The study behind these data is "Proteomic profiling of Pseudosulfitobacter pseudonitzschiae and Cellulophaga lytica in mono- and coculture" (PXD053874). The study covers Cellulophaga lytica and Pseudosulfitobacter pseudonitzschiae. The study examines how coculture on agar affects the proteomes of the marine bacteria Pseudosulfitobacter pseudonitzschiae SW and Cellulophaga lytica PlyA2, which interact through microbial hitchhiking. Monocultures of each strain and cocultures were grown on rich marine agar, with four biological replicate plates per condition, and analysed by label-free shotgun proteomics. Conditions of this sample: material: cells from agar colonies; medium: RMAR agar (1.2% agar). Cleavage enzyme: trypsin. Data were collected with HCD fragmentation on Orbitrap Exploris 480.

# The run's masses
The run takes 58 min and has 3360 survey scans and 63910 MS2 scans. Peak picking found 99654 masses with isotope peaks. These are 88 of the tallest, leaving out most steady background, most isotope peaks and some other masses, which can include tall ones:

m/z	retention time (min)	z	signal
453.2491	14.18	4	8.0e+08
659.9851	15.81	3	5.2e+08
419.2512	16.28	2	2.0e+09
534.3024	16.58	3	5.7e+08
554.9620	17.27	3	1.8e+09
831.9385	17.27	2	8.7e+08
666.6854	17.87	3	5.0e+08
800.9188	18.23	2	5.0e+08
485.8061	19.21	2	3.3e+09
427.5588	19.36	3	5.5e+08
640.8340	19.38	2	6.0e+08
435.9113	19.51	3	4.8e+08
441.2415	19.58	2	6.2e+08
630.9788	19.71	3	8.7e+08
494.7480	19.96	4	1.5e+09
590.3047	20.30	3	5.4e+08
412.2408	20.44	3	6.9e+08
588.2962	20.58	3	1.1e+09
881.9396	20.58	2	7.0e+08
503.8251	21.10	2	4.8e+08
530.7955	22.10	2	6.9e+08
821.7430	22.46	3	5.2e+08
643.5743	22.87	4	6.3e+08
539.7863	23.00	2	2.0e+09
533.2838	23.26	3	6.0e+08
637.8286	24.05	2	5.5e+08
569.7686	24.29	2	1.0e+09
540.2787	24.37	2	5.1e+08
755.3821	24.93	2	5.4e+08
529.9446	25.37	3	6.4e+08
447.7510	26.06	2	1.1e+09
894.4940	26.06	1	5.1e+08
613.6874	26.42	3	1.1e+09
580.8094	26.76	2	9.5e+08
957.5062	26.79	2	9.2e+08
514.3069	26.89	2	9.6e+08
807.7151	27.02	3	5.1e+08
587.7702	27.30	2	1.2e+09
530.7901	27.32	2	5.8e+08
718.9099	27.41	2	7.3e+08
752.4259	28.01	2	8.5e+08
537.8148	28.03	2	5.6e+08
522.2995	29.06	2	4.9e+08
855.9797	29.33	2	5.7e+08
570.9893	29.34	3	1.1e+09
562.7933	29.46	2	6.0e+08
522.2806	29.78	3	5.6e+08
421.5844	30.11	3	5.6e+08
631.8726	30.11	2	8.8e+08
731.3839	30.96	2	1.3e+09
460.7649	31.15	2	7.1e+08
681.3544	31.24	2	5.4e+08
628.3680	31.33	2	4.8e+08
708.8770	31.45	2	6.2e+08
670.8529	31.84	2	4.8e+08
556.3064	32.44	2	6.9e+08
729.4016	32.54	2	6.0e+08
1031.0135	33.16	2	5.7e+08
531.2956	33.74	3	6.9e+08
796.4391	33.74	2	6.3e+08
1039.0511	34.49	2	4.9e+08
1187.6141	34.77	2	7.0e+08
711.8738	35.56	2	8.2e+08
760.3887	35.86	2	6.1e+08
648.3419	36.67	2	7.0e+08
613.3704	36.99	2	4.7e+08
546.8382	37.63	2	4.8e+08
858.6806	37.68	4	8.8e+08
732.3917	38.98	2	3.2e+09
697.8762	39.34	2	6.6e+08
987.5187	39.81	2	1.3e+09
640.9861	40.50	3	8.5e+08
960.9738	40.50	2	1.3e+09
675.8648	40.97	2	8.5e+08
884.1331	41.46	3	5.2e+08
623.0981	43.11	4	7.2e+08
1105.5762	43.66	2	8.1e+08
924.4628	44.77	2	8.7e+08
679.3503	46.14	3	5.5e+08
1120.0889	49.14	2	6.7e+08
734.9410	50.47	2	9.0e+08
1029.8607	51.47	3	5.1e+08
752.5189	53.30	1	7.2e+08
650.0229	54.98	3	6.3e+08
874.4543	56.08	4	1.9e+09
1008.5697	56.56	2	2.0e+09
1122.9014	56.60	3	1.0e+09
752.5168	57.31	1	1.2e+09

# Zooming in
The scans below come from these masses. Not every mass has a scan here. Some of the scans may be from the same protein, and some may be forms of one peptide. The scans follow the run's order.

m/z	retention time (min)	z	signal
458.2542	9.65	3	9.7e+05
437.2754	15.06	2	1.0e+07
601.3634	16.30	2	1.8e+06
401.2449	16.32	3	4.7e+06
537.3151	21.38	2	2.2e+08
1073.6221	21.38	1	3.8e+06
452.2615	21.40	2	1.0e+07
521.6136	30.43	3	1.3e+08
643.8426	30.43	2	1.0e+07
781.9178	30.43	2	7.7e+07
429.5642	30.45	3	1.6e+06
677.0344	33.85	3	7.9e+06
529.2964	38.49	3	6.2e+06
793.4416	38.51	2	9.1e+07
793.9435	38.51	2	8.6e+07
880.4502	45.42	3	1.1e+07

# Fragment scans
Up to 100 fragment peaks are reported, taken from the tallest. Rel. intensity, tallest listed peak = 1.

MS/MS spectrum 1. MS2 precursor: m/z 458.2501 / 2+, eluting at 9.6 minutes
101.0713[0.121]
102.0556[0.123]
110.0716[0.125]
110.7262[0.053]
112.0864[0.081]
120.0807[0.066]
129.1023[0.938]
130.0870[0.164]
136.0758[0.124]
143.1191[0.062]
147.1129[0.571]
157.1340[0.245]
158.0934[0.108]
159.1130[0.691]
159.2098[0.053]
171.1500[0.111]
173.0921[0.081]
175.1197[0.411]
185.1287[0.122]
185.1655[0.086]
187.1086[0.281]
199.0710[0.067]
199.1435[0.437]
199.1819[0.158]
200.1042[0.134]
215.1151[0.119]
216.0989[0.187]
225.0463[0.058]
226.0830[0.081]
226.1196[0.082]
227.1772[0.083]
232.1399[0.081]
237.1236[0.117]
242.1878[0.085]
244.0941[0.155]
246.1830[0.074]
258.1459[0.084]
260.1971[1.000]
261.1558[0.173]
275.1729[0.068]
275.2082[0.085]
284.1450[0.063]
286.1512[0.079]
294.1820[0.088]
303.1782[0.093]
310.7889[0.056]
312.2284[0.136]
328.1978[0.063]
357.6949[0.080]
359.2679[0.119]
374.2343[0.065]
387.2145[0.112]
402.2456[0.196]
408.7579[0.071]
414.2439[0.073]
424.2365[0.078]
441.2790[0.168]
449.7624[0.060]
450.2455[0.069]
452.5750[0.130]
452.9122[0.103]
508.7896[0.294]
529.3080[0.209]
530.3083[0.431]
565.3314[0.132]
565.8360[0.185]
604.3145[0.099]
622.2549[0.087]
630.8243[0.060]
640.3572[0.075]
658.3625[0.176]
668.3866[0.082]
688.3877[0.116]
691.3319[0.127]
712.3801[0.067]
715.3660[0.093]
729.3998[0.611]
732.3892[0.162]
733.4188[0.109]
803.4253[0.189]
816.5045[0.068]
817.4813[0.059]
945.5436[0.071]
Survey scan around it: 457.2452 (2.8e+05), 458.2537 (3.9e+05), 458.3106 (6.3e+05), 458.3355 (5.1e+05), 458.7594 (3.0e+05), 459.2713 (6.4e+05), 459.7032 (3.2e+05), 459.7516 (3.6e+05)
Peaks accounted for: 129.1023 y(1)-H2O | 130.0870 y(1)-NH3 | 147.1129 y(1) | 159.1130 a(2) | 187.1086 b(2) | 242.1878 y(2)-H2O | 258.1459 b(3) | 260.1971 y(2) | 640.3572 y(5)-H2O | 658.3625 y(5) | 712.3801 y(6)-NH3 | 729.3998 y(6)
Possible sequences: {"VSADPWLK": 0.45}

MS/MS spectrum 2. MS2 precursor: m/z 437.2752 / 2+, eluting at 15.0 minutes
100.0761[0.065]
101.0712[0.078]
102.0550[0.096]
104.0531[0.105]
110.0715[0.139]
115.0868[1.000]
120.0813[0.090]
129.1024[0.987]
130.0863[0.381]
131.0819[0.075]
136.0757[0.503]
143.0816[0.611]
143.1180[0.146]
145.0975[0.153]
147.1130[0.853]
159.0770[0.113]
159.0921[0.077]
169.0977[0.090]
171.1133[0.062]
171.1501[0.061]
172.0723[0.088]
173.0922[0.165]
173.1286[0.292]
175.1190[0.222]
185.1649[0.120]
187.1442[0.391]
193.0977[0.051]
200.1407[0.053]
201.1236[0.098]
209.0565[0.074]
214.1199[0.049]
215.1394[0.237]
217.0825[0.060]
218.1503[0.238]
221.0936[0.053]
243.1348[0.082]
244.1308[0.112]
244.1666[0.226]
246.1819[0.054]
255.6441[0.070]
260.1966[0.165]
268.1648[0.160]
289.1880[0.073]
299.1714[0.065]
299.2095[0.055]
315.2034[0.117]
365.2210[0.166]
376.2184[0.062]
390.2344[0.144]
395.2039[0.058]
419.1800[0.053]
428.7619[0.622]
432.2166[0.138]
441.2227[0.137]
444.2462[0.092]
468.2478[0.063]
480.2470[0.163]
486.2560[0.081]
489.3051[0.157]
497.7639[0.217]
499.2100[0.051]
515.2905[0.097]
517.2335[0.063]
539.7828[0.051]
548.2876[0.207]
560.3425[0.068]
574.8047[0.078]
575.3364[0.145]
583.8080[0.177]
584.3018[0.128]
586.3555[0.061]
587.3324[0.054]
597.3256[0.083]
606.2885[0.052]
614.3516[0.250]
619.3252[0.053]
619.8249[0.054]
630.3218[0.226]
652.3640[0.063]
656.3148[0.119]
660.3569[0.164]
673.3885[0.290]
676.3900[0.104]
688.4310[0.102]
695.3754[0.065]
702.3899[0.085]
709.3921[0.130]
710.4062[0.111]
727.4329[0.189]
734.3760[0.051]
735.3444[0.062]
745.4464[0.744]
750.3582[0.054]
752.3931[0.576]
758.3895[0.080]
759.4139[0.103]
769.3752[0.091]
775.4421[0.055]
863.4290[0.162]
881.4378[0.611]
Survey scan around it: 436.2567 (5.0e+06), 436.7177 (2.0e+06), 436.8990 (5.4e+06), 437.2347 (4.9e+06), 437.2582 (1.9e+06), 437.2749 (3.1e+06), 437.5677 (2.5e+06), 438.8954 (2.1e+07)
Peaks accounted for: 102.0550 immonium E | 129.1024 y(1)-H2O | 130.0863 y(1)-NH3 | 147.1130 y(1) | 169.0977 b(2)-NH3 | 260.1966 y(2) | 299.1714 b(6)-NH3 2+ | 299.2095 b(3) | 428.7619 prec-NH3 2+ | 515.2905 b(5) | 575.3364 y(5) | 586.3555 a(6) | 597.3256 b(6)-NH3 | 614.3516 b(6) | 688.4310 y(6) | 710.4062 b(7)-NH3 | 727.4329 b(7) | 745.4464 y(7)
Possible sequences: {"KGISEVLK": 0.99}
Further peaks fit a co-eluting peptide: AAATLEGSKDFAK/3 at m/z 436.90, with 143.0816 b(2) | 214.1199 b(3) | 218.1503 y(2) | 365.2210 y(3) | 480.2470 y(4) | 695.3754 y(6) | 752.3931 y(7) | 881.4378 y(8)

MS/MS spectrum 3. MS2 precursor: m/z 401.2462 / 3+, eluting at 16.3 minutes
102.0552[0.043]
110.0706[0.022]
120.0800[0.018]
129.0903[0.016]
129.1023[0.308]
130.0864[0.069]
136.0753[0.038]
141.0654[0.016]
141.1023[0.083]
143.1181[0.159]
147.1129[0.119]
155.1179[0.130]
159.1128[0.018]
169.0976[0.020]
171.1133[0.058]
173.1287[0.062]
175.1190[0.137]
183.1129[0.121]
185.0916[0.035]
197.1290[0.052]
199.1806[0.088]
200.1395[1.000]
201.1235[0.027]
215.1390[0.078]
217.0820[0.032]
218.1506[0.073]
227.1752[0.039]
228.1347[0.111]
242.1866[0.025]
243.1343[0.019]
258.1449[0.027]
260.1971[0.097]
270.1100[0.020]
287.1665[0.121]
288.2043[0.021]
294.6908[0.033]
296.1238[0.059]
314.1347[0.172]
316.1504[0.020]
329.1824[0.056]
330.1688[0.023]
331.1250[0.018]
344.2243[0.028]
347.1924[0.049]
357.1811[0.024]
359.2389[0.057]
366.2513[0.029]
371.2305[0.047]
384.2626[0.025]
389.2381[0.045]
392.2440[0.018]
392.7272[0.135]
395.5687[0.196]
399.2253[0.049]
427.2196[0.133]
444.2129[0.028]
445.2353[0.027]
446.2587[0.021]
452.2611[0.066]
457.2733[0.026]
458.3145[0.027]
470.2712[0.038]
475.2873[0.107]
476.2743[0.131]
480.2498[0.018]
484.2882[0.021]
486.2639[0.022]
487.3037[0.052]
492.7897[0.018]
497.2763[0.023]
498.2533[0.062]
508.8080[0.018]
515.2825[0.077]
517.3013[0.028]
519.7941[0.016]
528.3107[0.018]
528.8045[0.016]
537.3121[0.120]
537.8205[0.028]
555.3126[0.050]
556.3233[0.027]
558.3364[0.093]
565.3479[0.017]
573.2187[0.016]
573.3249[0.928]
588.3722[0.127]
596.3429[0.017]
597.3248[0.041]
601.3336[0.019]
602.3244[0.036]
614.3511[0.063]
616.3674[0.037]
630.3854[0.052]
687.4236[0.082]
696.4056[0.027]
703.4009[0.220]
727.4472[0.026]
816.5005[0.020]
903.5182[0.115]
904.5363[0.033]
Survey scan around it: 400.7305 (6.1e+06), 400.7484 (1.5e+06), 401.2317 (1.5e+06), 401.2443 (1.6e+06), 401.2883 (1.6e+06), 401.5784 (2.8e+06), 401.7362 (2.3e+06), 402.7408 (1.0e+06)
Relative to scan 2, the neutral mass is about 328.18 Da heavier. The peaks in common include that scan's b(5), b(6) and y(1). Moved by the same mass: that scan's y(2) to 588.3722 (y(5) here), y(5) to 903.5182 (y(8) here).
Peaks accounted for: 102.0552 immonium E | 129.1023 y(1)-H2O | 130.0864 y(1)-NH3 | 141.1023 b(3)-H2O 2+ | 147.1129 y(1) | 169.0976 b(2)-NH3 | 200.1395 y(2)-H2O | 201.1235 y(2)-NH3 | 218.1506 y(2) | 258.1449 b(5) 2+ | 294.6908 y(5) 2+ | 316.1504 internal-SEV | 329.1824 y(3)-H2O | 330.1688 y(3)-NH3 | 344.2243 y(6) 2+ | 347.1924 y(3) | 371.2305 internal-LKE | 395.5687 prec-NH3 3+ | 452.2611 y(8) 2+ | 457.2733 y(4)-H2O | 475.2873 y(4) | 492.7897 b(9) 2+ | 497.2763 b(5)-H2O | 498.2533 b(5)-NH3 | 508.8080 y(9) 2+ | 515.2825 b(5) | 519.7941 b(10)-NH3 2+ | 528.3107 b(10) 2+ | 528.8045 y(10)-NH3 2+ | 537.3121 y(10) 2+ | 588.3722 y(5) | 596.3429 b(6)-H2O | 597.3248 b(6)-NH3 | 614.3511 b(6) | 903.5182 y(8)
Possible sequences: {"KGISEVLKEAK": 0.99}

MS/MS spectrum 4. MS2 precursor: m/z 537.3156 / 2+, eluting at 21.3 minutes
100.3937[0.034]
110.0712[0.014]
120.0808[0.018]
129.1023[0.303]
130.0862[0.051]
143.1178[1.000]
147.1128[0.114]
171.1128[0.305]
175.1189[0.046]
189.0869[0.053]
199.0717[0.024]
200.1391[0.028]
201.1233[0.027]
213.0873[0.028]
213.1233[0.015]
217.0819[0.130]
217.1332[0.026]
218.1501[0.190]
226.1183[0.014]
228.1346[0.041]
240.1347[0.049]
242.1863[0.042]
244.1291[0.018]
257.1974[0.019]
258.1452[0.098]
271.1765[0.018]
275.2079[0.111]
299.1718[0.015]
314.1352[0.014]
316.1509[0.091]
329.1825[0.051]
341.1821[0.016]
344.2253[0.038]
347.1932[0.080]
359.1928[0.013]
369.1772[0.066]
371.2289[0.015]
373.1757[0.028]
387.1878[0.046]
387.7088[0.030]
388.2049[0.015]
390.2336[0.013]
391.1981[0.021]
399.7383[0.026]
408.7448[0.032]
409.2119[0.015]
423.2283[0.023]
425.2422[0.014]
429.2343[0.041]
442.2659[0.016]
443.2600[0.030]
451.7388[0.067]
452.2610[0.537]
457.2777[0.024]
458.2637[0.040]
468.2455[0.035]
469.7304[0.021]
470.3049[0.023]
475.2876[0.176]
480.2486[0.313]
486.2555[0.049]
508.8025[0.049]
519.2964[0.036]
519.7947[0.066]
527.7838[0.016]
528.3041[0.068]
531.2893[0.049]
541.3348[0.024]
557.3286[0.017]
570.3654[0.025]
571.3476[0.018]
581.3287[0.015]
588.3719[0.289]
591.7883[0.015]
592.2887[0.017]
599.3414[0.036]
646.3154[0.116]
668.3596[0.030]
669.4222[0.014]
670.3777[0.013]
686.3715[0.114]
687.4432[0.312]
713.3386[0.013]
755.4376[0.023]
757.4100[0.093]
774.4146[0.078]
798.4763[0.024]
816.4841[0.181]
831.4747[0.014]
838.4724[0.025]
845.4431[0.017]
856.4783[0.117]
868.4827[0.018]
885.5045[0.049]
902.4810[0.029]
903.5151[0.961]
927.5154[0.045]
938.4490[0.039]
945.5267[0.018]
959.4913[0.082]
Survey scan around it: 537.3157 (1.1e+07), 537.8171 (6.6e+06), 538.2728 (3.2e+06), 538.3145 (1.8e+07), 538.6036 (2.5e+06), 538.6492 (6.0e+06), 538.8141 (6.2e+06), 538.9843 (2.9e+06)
Relative to scan 3, the neutral mass is about 128.10 Da lighter. Shared peaks include that scan's y(2), y(3), y(4), y(5), y(6) 2+, y(8), y(8) 2+ and y(9) 2+. Shifted by that mass: that scan's b(5) to 387.1878 (b(4) here), b(6) to 486.2555 (b(5) here).
Peaks accounted for: 129.1023 y(1)-H2O | 130.0862 y(1)-NH3 | 143.1178 a(2) | 147.1128 y(1) | 171.1128 b(2) | 189.0869 internal-SE-CO | 199.0717 internal-SE-H2O | 200.1391 y(2)-H2O | 201.1233 y(2)-NH3 | 217.0819 internal-SE | 218.1501 y(2) | 240.1347 b(3)-H2O | 242.1863 internal-LK | 258.1452 b(3) | 316.1509 internal-SEV | 329.1825 y(3)-H2O | 344.2253 y(6) 2+ | 347.1932 y(3) | 359.1928 a(4) | 369.1772 b(4)-H2O | 371.2289 internal-LKE | 387.1878 b(4) | 399.7383 y(7)-H2O 2+ | 408.7448 y(7) 2+ | 429.2343 internal-ISEV | 442.2659 internal-LKEA | 443.2600 y(8)-H2O 2+ | 452.2610 y(8) 2+ | 457.2777 y(4)-H2O | 458.2637 y(4)-NH3 | 468.2455 b(5)-H2O | 475.2876 y(4) | 486.2555 b(5) | 508.8025 y(9) 2+ | 528.3041 prec-H2O 2+ | 570.3654 y(5)-H2O | 571.3476 y(5)-NH3 | 581.3287 b(6)-H2O | 588.3719 y(5) | 599.3414 b(6) | 687.4432 y(6) | 798.4763 y(7)-H2O | 816.4841 y(7) | 838.4724 b(8)-H2O | 856.4783 b(8) | 885.5045 y(8)-H2O | 903.5151 y(8) | 927.5154 b(9)
Possible sequences: {"GISEVLKEAK": 0.99}

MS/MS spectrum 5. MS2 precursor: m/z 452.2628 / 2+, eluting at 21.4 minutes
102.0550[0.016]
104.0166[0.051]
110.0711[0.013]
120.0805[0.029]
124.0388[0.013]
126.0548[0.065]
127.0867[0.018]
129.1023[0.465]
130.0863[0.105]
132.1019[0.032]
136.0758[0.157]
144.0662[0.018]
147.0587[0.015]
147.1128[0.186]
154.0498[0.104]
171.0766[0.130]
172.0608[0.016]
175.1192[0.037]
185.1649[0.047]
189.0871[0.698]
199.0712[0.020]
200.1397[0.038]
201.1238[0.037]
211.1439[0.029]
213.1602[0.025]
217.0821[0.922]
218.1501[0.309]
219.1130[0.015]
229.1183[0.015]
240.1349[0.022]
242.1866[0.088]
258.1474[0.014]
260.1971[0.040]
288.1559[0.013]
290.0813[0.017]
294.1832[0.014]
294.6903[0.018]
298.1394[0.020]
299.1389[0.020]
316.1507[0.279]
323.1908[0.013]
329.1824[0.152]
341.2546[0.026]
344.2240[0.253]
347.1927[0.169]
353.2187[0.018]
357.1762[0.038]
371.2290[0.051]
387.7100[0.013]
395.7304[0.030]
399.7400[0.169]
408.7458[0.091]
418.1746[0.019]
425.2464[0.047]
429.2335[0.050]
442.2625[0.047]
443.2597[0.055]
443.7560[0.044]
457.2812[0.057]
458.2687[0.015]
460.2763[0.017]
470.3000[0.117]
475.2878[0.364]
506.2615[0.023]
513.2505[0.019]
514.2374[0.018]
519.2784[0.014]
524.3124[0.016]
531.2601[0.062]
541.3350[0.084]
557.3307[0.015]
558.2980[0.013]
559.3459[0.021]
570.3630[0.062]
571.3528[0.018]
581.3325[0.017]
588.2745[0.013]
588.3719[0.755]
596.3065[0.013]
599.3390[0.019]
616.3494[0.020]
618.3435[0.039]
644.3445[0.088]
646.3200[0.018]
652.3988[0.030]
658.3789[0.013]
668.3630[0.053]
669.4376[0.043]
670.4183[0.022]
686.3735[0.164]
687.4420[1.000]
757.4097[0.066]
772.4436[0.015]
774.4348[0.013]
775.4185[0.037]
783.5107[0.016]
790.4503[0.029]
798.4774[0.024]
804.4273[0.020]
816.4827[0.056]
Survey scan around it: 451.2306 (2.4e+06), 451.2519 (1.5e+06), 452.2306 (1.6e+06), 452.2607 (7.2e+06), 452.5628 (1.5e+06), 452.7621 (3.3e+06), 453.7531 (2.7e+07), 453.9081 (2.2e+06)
Relative to scan 4, the neutral mass is about 170.11 Da lighter. The two peak together, so the shorter may have broken off the longer in the ion source. Shared peaks include scan 4's y(2), y(3), y(4), y(5), y(6), y(6) 2+, y(7) and y(7) 2+. Shifted by that mass: scan 4's b(4) to 217.0821 (b(2) here), b(5) to 316.1507 (b(3) here), b(6) to 429.2335 (b(4) here), b(8) to 686.3735 (b(6) here), b(9) to 757.4097 (b(7) here).
Peaks accounted for: 102.0550 immonium E | 129.1023 y(1)-H2O | 130.0863 y(1)-NH3 | 147.1128 y(1) | 185.1649 internal-VL-CO | 189.0871 a(2) | 199.0712 b(2)-H2O | 200.1397 y(2)-H2O | 201.1238 y(2)-NH3 | 213.1602 internal-VL | 217.0821 b(2) | 218.1501 y(2) | 229.1183 internal-EV | 240.1349 internal-KE-H2O | 242.1866 internal-LK | 258.1474 internal-KE | 288.1559 a(3) | 294.6903 y(5) 2+ | 298.1394 b(3)-H2O | 316.1507 b(3) | 329.1824 y(3)-H2O | 341.2546 internal-VLK | 344.2240 y(6) 2+ | 347.1927 y(3) | 353.2187 internal-LKE-H2O | 371.2290 internal-LKE | 399.7400 y(7)-H2O 2+ | 408.7458 y(7) 2+ | 429.2335 b(4) | 443.2597 prec-H2O 2+ | 457.2812 y(4)-H2O | 470.3000 internal-EVLK | 475.2878 y(4) | 557.3307 b(5) | 570.3630 y(5)-H2O | 588.3719 y(5) | 658.3789 a(6) | 668.3630 b(6)-H2O | 670.4183 y(6)-NH3 | 686.3735 b(6) | 687.4420 y(6) | 757.4097 b(7) | 798.4774 y(7)-H2O | 816.4827 y(7)
Possible sequences: {"SEVLKEAK": 0.99}

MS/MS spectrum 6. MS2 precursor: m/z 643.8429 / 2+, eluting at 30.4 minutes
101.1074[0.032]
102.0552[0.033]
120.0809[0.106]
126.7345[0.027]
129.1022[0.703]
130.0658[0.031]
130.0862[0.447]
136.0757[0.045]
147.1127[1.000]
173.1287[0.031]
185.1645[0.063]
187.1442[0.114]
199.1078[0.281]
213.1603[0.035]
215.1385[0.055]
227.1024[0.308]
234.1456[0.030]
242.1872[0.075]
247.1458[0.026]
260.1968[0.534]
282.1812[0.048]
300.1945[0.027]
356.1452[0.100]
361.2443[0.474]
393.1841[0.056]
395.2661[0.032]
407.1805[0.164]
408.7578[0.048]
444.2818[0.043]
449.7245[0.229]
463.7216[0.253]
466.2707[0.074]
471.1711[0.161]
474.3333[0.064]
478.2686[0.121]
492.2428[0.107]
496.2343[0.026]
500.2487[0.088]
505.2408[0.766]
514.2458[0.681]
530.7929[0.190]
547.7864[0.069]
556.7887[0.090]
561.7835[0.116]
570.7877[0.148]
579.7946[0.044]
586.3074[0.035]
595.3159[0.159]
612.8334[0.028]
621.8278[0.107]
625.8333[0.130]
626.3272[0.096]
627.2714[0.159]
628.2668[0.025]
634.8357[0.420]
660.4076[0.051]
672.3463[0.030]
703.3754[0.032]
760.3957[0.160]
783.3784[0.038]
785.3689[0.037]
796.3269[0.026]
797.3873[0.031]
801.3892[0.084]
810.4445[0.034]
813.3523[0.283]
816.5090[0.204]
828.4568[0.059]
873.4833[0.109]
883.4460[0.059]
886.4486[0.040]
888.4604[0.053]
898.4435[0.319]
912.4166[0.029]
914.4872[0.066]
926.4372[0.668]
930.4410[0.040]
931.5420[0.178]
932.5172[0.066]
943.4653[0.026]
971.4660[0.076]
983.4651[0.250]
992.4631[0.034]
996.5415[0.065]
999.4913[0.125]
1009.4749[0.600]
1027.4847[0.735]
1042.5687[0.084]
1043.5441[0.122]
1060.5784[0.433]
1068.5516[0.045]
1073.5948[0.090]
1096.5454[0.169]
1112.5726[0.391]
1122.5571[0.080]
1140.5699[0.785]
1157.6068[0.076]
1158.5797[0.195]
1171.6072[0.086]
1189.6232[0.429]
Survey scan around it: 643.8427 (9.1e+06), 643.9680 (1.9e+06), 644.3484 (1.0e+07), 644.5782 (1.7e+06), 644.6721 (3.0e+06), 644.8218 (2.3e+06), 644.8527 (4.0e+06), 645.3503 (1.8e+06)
Peaks accounted for: 101.1074 immonium K | 102.0552 immonium E | 129.1022 y(1)-H2O | 130.0862 y(1)-NH3 | 147.1127 y(1) | 187.1442 internal-IT-CO | 199.1078 a(2) | 215.1385 internal-IT | 227.1024 b(2) | 242.1872 y(2)-H2O | 260.1968 y(2) | 356.1452 b(3) | 361.2443 y(3) | 407.1805 b(6) 2+ | 408.7578 y(6) 2+ | 463.7216 b(7) 2+ | 466.2707 y(7) 2+ | 471.1711 b(4) | 474.3333 y(4) | 505.2408 b(8)-H2O 2+ | 514.2458 b(8) 2+ | 530.7929 y(8) 2+ | 561.7835 b(9)-H2O 2+ | 570.7877 b(9) 2+ | 586.3074 y(9)-H2O 2+ | 595.3159 y(9) 2+ | 627.2714 b(5) | 634.8357 prec-H2O 2+ | 660.4076 y(5) | 796.3269 b(6)-NH3 | 813.3523 b(6) | 816.5090 y(6) | 898.4435 a(7) | 926.4372 b(7) | 931.5420 y(7) | 999.4913 a(8) | 1009.4749 b(8)-H2O | 1027.4847 b(8) | 1042.5687 y(8)-H2O | 1043.5441 y(8)-NH3 | 1060.5784 y(8) | 1112.5726 a(9) | 1122.5571 b(9)-H2O | 1140.5699 b(9) | 1171.6072 y(9)-H2O | 1189.6232 y(9)
Possible sequences: {"PEEDRWITLK": 0.99}

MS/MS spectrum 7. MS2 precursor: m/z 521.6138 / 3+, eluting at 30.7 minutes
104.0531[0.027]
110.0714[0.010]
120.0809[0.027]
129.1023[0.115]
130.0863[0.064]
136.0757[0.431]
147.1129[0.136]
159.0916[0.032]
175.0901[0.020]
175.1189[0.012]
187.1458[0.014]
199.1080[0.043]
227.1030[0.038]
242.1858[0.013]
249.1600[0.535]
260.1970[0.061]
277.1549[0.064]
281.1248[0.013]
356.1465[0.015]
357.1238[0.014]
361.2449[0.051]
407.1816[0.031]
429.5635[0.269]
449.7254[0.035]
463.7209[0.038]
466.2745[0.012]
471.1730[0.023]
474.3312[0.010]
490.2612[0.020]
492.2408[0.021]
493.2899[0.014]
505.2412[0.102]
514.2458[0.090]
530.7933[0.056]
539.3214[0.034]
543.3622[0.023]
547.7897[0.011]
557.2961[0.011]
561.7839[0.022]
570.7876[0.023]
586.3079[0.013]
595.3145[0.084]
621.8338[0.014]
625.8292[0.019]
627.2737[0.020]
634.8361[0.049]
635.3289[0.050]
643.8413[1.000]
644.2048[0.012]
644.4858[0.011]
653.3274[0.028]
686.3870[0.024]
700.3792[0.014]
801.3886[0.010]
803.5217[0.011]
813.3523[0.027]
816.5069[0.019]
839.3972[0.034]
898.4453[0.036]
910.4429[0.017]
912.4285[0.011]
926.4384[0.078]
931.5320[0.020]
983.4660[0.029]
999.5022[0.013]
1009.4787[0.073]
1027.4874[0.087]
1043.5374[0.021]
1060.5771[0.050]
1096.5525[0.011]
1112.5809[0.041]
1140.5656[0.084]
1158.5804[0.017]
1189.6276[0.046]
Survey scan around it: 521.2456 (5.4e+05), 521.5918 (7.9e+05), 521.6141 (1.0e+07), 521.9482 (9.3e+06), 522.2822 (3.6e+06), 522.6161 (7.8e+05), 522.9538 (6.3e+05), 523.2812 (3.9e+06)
Relative to scan 6, this peptide measures about 276.15 Da heavier. The two peak together, so the shorter may have broken off the longer in the ion source. The peaks in common include that scan's y(4), y(6), y(7), y(7) 2+, y(8), y(8) 2+, y(9) and y(9) 2+.
Peaks accounted for: 129.1023 y(1)-H2O | 130.0863 y(1)-NH3 | 136.0757 immonium Y | 147.1129 y(1) | 159.0916 immonium W | 199.1080 internal-PE-CO | 227.1030 internal-PE | 242.1858 y(2)-H2O | 249.1600 a(2) | 260.1970 y(2) | 277.1549 b(2) | 356.1465 internal-PEE | 361.2449 y(3) | 429.5635 y(10) 3+ | 466.2745 y(7) 2+ | 471.1730 internal-PEED | 474.3312 y(4) | 530.7933 y(8) 2+ | 586.3079 y(9)-H2O 2+ | 595.3145 y(9) 2+ | 627.2737 internal-PEEDR | 634.8361 y(10)-H2O 2+ | 635.3289 y(10)-NH3 2+ | 643.8413 y(10) 2+ | 700.3792 y(11) 2+ | 813.3523 internal-PEEDRW | 816.5069 y(6) | 931.5320 y(7) | 1060.5771 y(8) | 1189.6276 y(9)
Possible sequences: {"YIPEEDRWITLK": 0.99}

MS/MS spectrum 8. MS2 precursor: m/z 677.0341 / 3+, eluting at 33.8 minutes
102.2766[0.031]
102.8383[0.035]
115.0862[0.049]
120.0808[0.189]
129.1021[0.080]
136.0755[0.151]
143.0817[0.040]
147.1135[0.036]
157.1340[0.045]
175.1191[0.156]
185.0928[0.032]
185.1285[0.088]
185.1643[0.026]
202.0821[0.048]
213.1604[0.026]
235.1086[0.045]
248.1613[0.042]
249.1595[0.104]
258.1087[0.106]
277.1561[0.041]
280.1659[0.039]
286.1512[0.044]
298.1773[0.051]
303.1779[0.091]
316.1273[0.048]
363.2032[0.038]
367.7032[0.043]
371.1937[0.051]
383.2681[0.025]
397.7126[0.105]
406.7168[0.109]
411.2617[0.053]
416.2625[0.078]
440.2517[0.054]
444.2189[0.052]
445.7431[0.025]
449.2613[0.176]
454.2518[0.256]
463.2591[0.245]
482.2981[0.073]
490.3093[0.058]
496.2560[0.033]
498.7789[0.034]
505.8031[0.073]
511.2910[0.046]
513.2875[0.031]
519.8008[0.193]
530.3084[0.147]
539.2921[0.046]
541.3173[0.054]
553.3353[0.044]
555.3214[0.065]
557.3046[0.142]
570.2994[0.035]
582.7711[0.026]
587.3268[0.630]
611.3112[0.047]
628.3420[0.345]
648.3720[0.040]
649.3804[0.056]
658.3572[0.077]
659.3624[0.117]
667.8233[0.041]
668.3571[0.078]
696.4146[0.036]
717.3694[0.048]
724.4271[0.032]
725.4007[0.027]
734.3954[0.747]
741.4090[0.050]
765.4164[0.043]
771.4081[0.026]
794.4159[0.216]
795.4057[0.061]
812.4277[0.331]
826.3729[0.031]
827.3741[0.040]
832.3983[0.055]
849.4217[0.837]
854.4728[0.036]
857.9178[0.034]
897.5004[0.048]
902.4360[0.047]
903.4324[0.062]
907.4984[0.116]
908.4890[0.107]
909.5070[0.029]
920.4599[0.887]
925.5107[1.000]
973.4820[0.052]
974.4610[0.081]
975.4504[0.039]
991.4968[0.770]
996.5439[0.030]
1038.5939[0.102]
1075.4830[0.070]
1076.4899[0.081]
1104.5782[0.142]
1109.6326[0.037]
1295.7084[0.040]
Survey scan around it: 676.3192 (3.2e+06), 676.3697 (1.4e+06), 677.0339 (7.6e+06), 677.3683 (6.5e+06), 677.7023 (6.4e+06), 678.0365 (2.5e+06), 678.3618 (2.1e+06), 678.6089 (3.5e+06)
Peaks accounted for: 115.0862 internal-AA-CO | 120.0808 immonium F | 143.0817 internal-AA | 157.1340 internal-IA-CO | 175.1191 y(1) | 185.0928 internal-PS | 185.1285 internal-IA | 202.0821 b(2) | 258.1087 internal-AAD | 280.1659 internal-PSL-H2O | 286.1512 y(2)-NH3 | 298.1773 internal-PSL | 303.1779 y(2) | 316.1273 b(3) | 363.2032 b(7) 2+ | 367.7032 y(6) 2+ | 371.1937 internal-LAAD | 397.7126 b(8)-H2O 2+ | 406.7168 b(8) 2+ | 411.2617 internal-PSLL | 416.2625 y(3) | 444.2189 b(4) | 454.2518 b(9)-H2O 2+ | 463.2591 b(9) 2+ | 482.2981 internal-PSLLA | 496.2560 y(9) 2+ | 511.2910 b(10)-NH3 2+ | 519.8008 b(10) 2+ | 530.3084 y(4) | 539.2921 b(5)-H2O | 553.3353 internal-PSLLAA | 555.3214 b(11) 2+ | 557.3046 b(5) | 570.2994 y(5)-NH3 | 587.3268 y(5) | 611.3112 b(6)-NH3 | 628.3420 b(6) | 717.3694 y(6)-NH3 | 725.4007 b(7) | 734.3954 y(6) | 794.4159 b(8)-H2O | 795.4057 b(8)-NH3 | 812.4277 b(8) | 832.3983 y(7)-NH3 | 849.4217 y(7) | 903.4324 y(8)-NH3 | 907.4984 b(9)-H2O | 908.4890 b(9)-NH3 | 920.4599 y(8) | 925.5107 b(9) | 973.4820 y(9)-H2O | 974.4610 y(9)-NH3 | 991.4968 y(9) | 1038.5939 b(10) | 1104.5782 y(10) | 1109.6326 b(11) | 1295.7084 b(13)
Possible sequences: {"SNNKIAPSLLAADFGNLQR": 0.99}

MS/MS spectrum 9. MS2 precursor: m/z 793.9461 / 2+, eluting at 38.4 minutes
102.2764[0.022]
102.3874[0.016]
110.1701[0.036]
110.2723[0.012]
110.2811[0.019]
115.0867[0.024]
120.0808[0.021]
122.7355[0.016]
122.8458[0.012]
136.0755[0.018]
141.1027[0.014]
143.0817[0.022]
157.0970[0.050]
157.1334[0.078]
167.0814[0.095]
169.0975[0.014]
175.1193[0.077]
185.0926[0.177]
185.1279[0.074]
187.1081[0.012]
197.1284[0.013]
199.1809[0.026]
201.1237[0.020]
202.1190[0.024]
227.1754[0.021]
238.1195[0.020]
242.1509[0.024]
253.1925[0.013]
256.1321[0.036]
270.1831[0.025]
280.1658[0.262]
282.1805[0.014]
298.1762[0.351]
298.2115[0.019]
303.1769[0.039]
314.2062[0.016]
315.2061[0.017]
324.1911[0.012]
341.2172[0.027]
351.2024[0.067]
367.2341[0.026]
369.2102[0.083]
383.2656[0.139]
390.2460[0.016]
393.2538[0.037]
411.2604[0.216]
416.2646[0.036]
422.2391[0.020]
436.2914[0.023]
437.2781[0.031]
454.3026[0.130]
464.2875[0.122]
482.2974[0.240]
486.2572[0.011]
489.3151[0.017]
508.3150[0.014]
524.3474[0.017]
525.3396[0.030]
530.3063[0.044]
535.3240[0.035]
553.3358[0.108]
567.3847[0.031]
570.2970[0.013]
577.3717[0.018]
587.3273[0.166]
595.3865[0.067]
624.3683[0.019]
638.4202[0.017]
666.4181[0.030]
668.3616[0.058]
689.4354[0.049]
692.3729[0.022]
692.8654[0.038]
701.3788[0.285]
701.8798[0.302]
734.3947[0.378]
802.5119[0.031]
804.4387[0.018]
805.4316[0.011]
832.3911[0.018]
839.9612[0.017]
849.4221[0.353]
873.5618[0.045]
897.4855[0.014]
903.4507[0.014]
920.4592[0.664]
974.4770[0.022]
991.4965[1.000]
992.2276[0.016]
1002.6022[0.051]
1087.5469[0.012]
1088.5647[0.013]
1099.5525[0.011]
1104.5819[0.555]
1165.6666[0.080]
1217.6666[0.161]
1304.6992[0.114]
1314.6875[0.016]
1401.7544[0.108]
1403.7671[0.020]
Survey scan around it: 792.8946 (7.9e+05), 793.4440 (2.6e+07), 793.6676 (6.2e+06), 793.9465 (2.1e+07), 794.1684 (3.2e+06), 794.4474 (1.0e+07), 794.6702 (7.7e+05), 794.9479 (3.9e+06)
Peaks accounted for: 115.0867 internal-AA-CO | 120.0808 immonium F | 141.1027 internal-AP-CO | 143.0817 internal-AA | 157.0970 internal-PS-CO | 157.1334 a(2) | 167.0814 internal-PS-H2O | 169.0975 internal-AP | 175.1193 y(1) | 185.0926 internal-PS | 185.1279 b(2) | 199.1809 internal-LL-CO | 201.1237 internal-SL | 227.1754 internal-LL | 242.1509 internal-LQ | 280.1658 internal-PSL-H2O | 282.1805 b(3) | 298.1762 internal-PSL | 298.2115 internal-LLA | 303.1769 y(2) | 314.2062 internal-SLL | 341.2172 a(4) | 351.2024 b(4)-H2O | 369.2102 b(4) | 411.2604 internal-PSLL | 416.2646 y(3) | 454.3026 a(5) | 464.2875 b(5)-H2O | 482.2974 b(5) | 530.3063 y(4) | 553.3358 internal-PSLLAA | 567.3847 a(6) | 570.2970 y(5)-NH3 | 577.3717 b(6)-H2O | 587.3273 y(5) | 595.3865 b(6) | 638.4202 a(7) | 666.4181 b(7) | 692.3729 y(13)-H2O 2+ | 692.8654 y(13)-NH3 2+ | 701.3788 y(13) 2+ | 701.8798 y(13) 2+ isotope | 734.3947 y(6) | 832.3911 y(7)-NH3 | 849.4221 y(7) | 920.4592 y(8) | 974.4770 y(9)-NH3 | 991.4965 y(9) | 1087.5469 y(10)-NH3 | 1104.5819 y(10) | 1217.6666 y(11) | 1304.6992 y(12) | 1401.7544 y(13)
Possible sequences: {"IAPSLLAADFGNLQR via the M+1 peak": 0.99}

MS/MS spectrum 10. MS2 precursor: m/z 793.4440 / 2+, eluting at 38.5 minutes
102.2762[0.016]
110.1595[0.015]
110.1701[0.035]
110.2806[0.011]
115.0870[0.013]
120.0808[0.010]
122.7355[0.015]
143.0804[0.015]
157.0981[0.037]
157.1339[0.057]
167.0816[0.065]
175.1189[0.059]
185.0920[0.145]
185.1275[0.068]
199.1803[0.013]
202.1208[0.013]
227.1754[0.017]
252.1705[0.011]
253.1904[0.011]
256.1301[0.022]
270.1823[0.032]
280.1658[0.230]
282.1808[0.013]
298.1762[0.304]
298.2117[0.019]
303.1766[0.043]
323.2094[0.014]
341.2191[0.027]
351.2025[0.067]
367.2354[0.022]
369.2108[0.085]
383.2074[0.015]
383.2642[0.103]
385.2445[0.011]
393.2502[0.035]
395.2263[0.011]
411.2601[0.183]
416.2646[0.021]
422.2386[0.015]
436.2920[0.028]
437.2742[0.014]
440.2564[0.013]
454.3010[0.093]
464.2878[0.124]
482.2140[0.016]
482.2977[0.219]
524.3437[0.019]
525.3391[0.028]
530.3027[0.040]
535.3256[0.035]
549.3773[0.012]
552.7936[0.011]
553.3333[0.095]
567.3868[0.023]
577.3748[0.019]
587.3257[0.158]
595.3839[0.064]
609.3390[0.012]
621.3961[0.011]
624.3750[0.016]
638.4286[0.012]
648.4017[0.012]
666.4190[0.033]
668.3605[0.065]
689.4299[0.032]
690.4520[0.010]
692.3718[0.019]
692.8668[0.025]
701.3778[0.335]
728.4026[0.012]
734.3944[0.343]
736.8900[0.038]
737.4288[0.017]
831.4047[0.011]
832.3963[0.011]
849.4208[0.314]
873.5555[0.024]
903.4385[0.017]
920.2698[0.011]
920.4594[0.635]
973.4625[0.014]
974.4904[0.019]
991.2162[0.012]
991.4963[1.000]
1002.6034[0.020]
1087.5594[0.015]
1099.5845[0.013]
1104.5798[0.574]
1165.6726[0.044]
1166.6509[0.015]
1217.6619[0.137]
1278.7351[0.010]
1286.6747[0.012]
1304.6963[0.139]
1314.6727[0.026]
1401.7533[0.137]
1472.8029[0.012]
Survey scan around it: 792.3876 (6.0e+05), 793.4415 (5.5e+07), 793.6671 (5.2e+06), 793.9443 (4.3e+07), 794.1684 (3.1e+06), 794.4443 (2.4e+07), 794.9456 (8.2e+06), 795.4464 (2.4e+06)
Compared with scan 8, this peptide measures about 443.21 Da lighter. The peaks in common include that scan's y(3), y(4), y(5), y(6), y(7), y(8), y(9) and y(10). Shifted by that mass: that scan's b(8) to 369.2108 (b(4) here), b(9) to 482.2977 (b(5) here), b(10) to 595.3839 (b(6) here), b(11) to 666.4190 (b(7) here).
Peaks accounted for: 115.0870 internal-AA-CO | 120.0808 immonium F | 143.0804 internal-AA | 157.0981 internal-PS-CO | 157.1339 a(2) | 167.0816 internal-PS-H2O | 175.1189 y(1) | 185.0920 internal-PS | 185.1275 b(2) | 199.1803 internal-LL-CO | 227.1754 internal-LL | 256.1301 internal-APS | 280.1658 internal-PSL-H2O | 282.1808 b(3) | 298.1762 internal-PSL | 298.2117 internal-LLA | 303.1766 y(2) | 341.2191 a(4) | 351.2025 b(4)-H2O | 369.2108 b(4) | 385.2445 internal-SLLA | 411.2601 internal-PSLL | 416.2646 y(3) | 454.3010 a(5) | 464.2878 b(5)-H2O | 482.2977 b(5) | 530.3027 y(4) | 552.7936 y(10) 2+ | 553.3333 internal-PSLLAA | 567.3868 a(6) | 577.3748 b(6)-H2O | 587.3257 y(5) | 595.3839 b(6) | 609.3390 y(11) 2+ | 648.4017 b(7)-H2O | 666.4190 b(7) | 692.3718 y(13)-H2O 2+ | 692.8668 y(13)-NH3 2+ | 701.3778 y(13) 2+ | 734.3944 y(6) | 736.8900 y(14) 2+ | 831.4047 y(7)-H2O | 832.3963 y(7)-NH3 | 849.4208 y(7) | 903.4385 y(8)-NH3 | 920.4594 y(8) | 991.4963 y(9) | 1087.5594 y(10)-NH3 | 1104.5798 y(10) | 1217.6619 y(11) | 1286.6747 y(12)-H2O | 1304.6963 y(12) | 1401.7533 y(13)
Possible sequences: {"IAPSLLAADFGNLQR": 0.99}

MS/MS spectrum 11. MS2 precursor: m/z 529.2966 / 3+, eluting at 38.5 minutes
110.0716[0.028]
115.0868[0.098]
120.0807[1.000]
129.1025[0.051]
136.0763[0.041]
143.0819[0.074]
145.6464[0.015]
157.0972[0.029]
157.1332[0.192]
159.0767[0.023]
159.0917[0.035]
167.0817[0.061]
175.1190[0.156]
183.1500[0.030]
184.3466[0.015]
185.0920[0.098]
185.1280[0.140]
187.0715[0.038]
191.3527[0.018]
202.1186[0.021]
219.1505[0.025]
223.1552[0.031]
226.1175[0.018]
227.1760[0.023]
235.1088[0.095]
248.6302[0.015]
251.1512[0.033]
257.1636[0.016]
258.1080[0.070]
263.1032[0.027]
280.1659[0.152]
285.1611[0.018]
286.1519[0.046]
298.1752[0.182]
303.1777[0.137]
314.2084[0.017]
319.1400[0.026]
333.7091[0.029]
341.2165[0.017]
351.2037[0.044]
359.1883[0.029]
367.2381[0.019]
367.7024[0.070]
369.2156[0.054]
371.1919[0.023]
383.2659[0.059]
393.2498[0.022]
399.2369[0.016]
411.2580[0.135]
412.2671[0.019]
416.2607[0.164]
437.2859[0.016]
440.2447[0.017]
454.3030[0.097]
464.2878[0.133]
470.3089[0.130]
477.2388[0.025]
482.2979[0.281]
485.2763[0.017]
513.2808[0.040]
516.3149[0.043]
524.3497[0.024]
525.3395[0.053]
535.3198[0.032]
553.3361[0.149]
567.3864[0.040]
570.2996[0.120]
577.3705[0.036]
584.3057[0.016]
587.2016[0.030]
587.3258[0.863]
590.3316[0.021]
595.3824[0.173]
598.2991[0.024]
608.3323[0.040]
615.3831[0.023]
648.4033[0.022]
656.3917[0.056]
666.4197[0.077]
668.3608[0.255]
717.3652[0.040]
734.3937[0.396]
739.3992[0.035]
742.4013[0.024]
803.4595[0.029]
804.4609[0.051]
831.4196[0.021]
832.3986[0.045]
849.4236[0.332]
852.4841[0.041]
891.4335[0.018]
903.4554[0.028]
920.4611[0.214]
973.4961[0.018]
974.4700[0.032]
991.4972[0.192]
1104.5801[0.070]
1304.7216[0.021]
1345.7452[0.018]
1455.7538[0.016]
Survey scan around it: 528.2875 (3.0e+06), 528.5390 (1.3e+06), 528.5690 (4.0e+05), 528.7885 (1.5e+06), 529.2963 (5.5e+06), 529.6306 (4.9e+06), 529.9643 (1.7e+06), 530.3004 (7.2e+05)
Same neutral mass as scan 10, at another charge and at about the same time. Recurring here: that scan's y(2), y(3), y(5), y(6), y(7), y(8), y(9) and y(10).
Peaks accounted for: 115.0868 internal-AA-CO | 120.0807 immonium F | 143.0819 internal-AA | 157.0972 internal-PS-CO | 157.1332 a(2) | 159.0767 internal-AD-CO | 167.0817 internal-PS-H2O | 175.1190 y(1) | 185.0920 internal-PS | 185.1280 b(2) | 187.0715 internal-AD | 227.1760 internal-LL | 235.1088 internal-DF-CO | 258.1080 internal-AAD | 263.1032 internal-DF | 280.1659 internal-PSL-H2O | 286.1519 y(2)-NH3 | 298.1752 internal-PSL | 303.1777 y(2) | 314.2084 internal-SLL | 319.1400 internal-FGN | 341.2165 a(4) | 351.2037 b(4)-H2O | 359.1883 y(6)-NH3 2+ | 367.7024 y(6) 2+ | 369.2156 b(4) | 371.1919 internal-LAAD | 399.2369 y(3)-NH3 | 411.2580 internal-PSLL | 416.2607 y(3) | 454.3030 a(5) | 464.2878 b(5)-H2O | 482.2979 b(5) | 513.2808 y(4)-NH3 | 553.3361 internal-PSLLAA | 567.3864 a(6) | 570.2996 y(5)-NH3 | 577.3705 b(6)-H2O | 587.3258 y(5) | 595.3824 b(6) | 648.4033 b(7)-H2O | 666.4197 b(7) | 717.3652 y(6)-NH3 | 734.3937 y(6) | 831.4196 y(7)-H2O | 832.3986 y(7)-NH3 | 849.4236 y(7) | 852.4841 b(9) | 920.4611 y(8) | 974.4700 y(9)-NH3 | 991.4972 y(9) | 1104.5801 y(10) | 1455.7538 y(14)-NH3
Possible sequences: {"IAPSLLAADFGNLQR": 0.99}

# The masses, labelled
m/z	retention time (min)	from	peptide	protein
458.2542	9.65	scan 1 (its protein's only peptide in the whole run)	VSADPWLK (only a guess)	Acetyl-CoA C-acyltransferase (A0A9Q2NXW9), if the peptide is right (rests on one peptide)
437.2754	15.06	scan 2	KGISEVLK	rpmB
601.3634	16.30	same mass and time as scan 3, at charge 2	KGISEVLKEAK	rpmB
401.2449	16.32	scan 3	KGISEVLKEAK	rpmB
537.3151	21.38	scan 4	GISEVLKEAK	rpmB
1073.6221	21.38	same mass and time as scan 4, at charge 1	GISEVLKEAK	rpmB
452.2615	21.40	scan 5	SEVLKEAK	rpmB
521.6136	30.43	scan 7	YIPEEDRWITLK	rpmB
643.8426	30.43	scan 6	PEEDRWITLK	rpmB
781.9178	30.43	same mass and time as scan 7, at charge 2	YIPEEDRWITLK	rpmB
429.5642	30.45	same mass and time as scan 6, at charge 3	PEEDRWITLK	rpmB
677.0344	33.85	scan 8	SNNKIAPSLLAADFGNLQR	rpe
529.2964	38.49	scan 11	IAPSLLAADFGNLQR	rpe
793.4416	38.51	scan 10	IAPSLLAADFGNLQR	rpe
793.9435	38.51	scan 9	IAPSLLAADFGNLQR via the M+1 peak	rpe
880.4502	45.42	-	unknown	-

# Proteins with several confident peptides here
- Scans 2, 3, 4, 5, 6 and 7: 6 peptides of Large ribosomal subunit protein bL28 (rpmB, F0R9J4). These scans cover residues 39-50 and 62-72 of its 78 residues.
- Scans 8, 9, 10 and 11: 2 peptides of Ribulose-phosphate 3-epimerase (rpe, F0RDU3). These scans cover residues 2-20 of its 219 residues.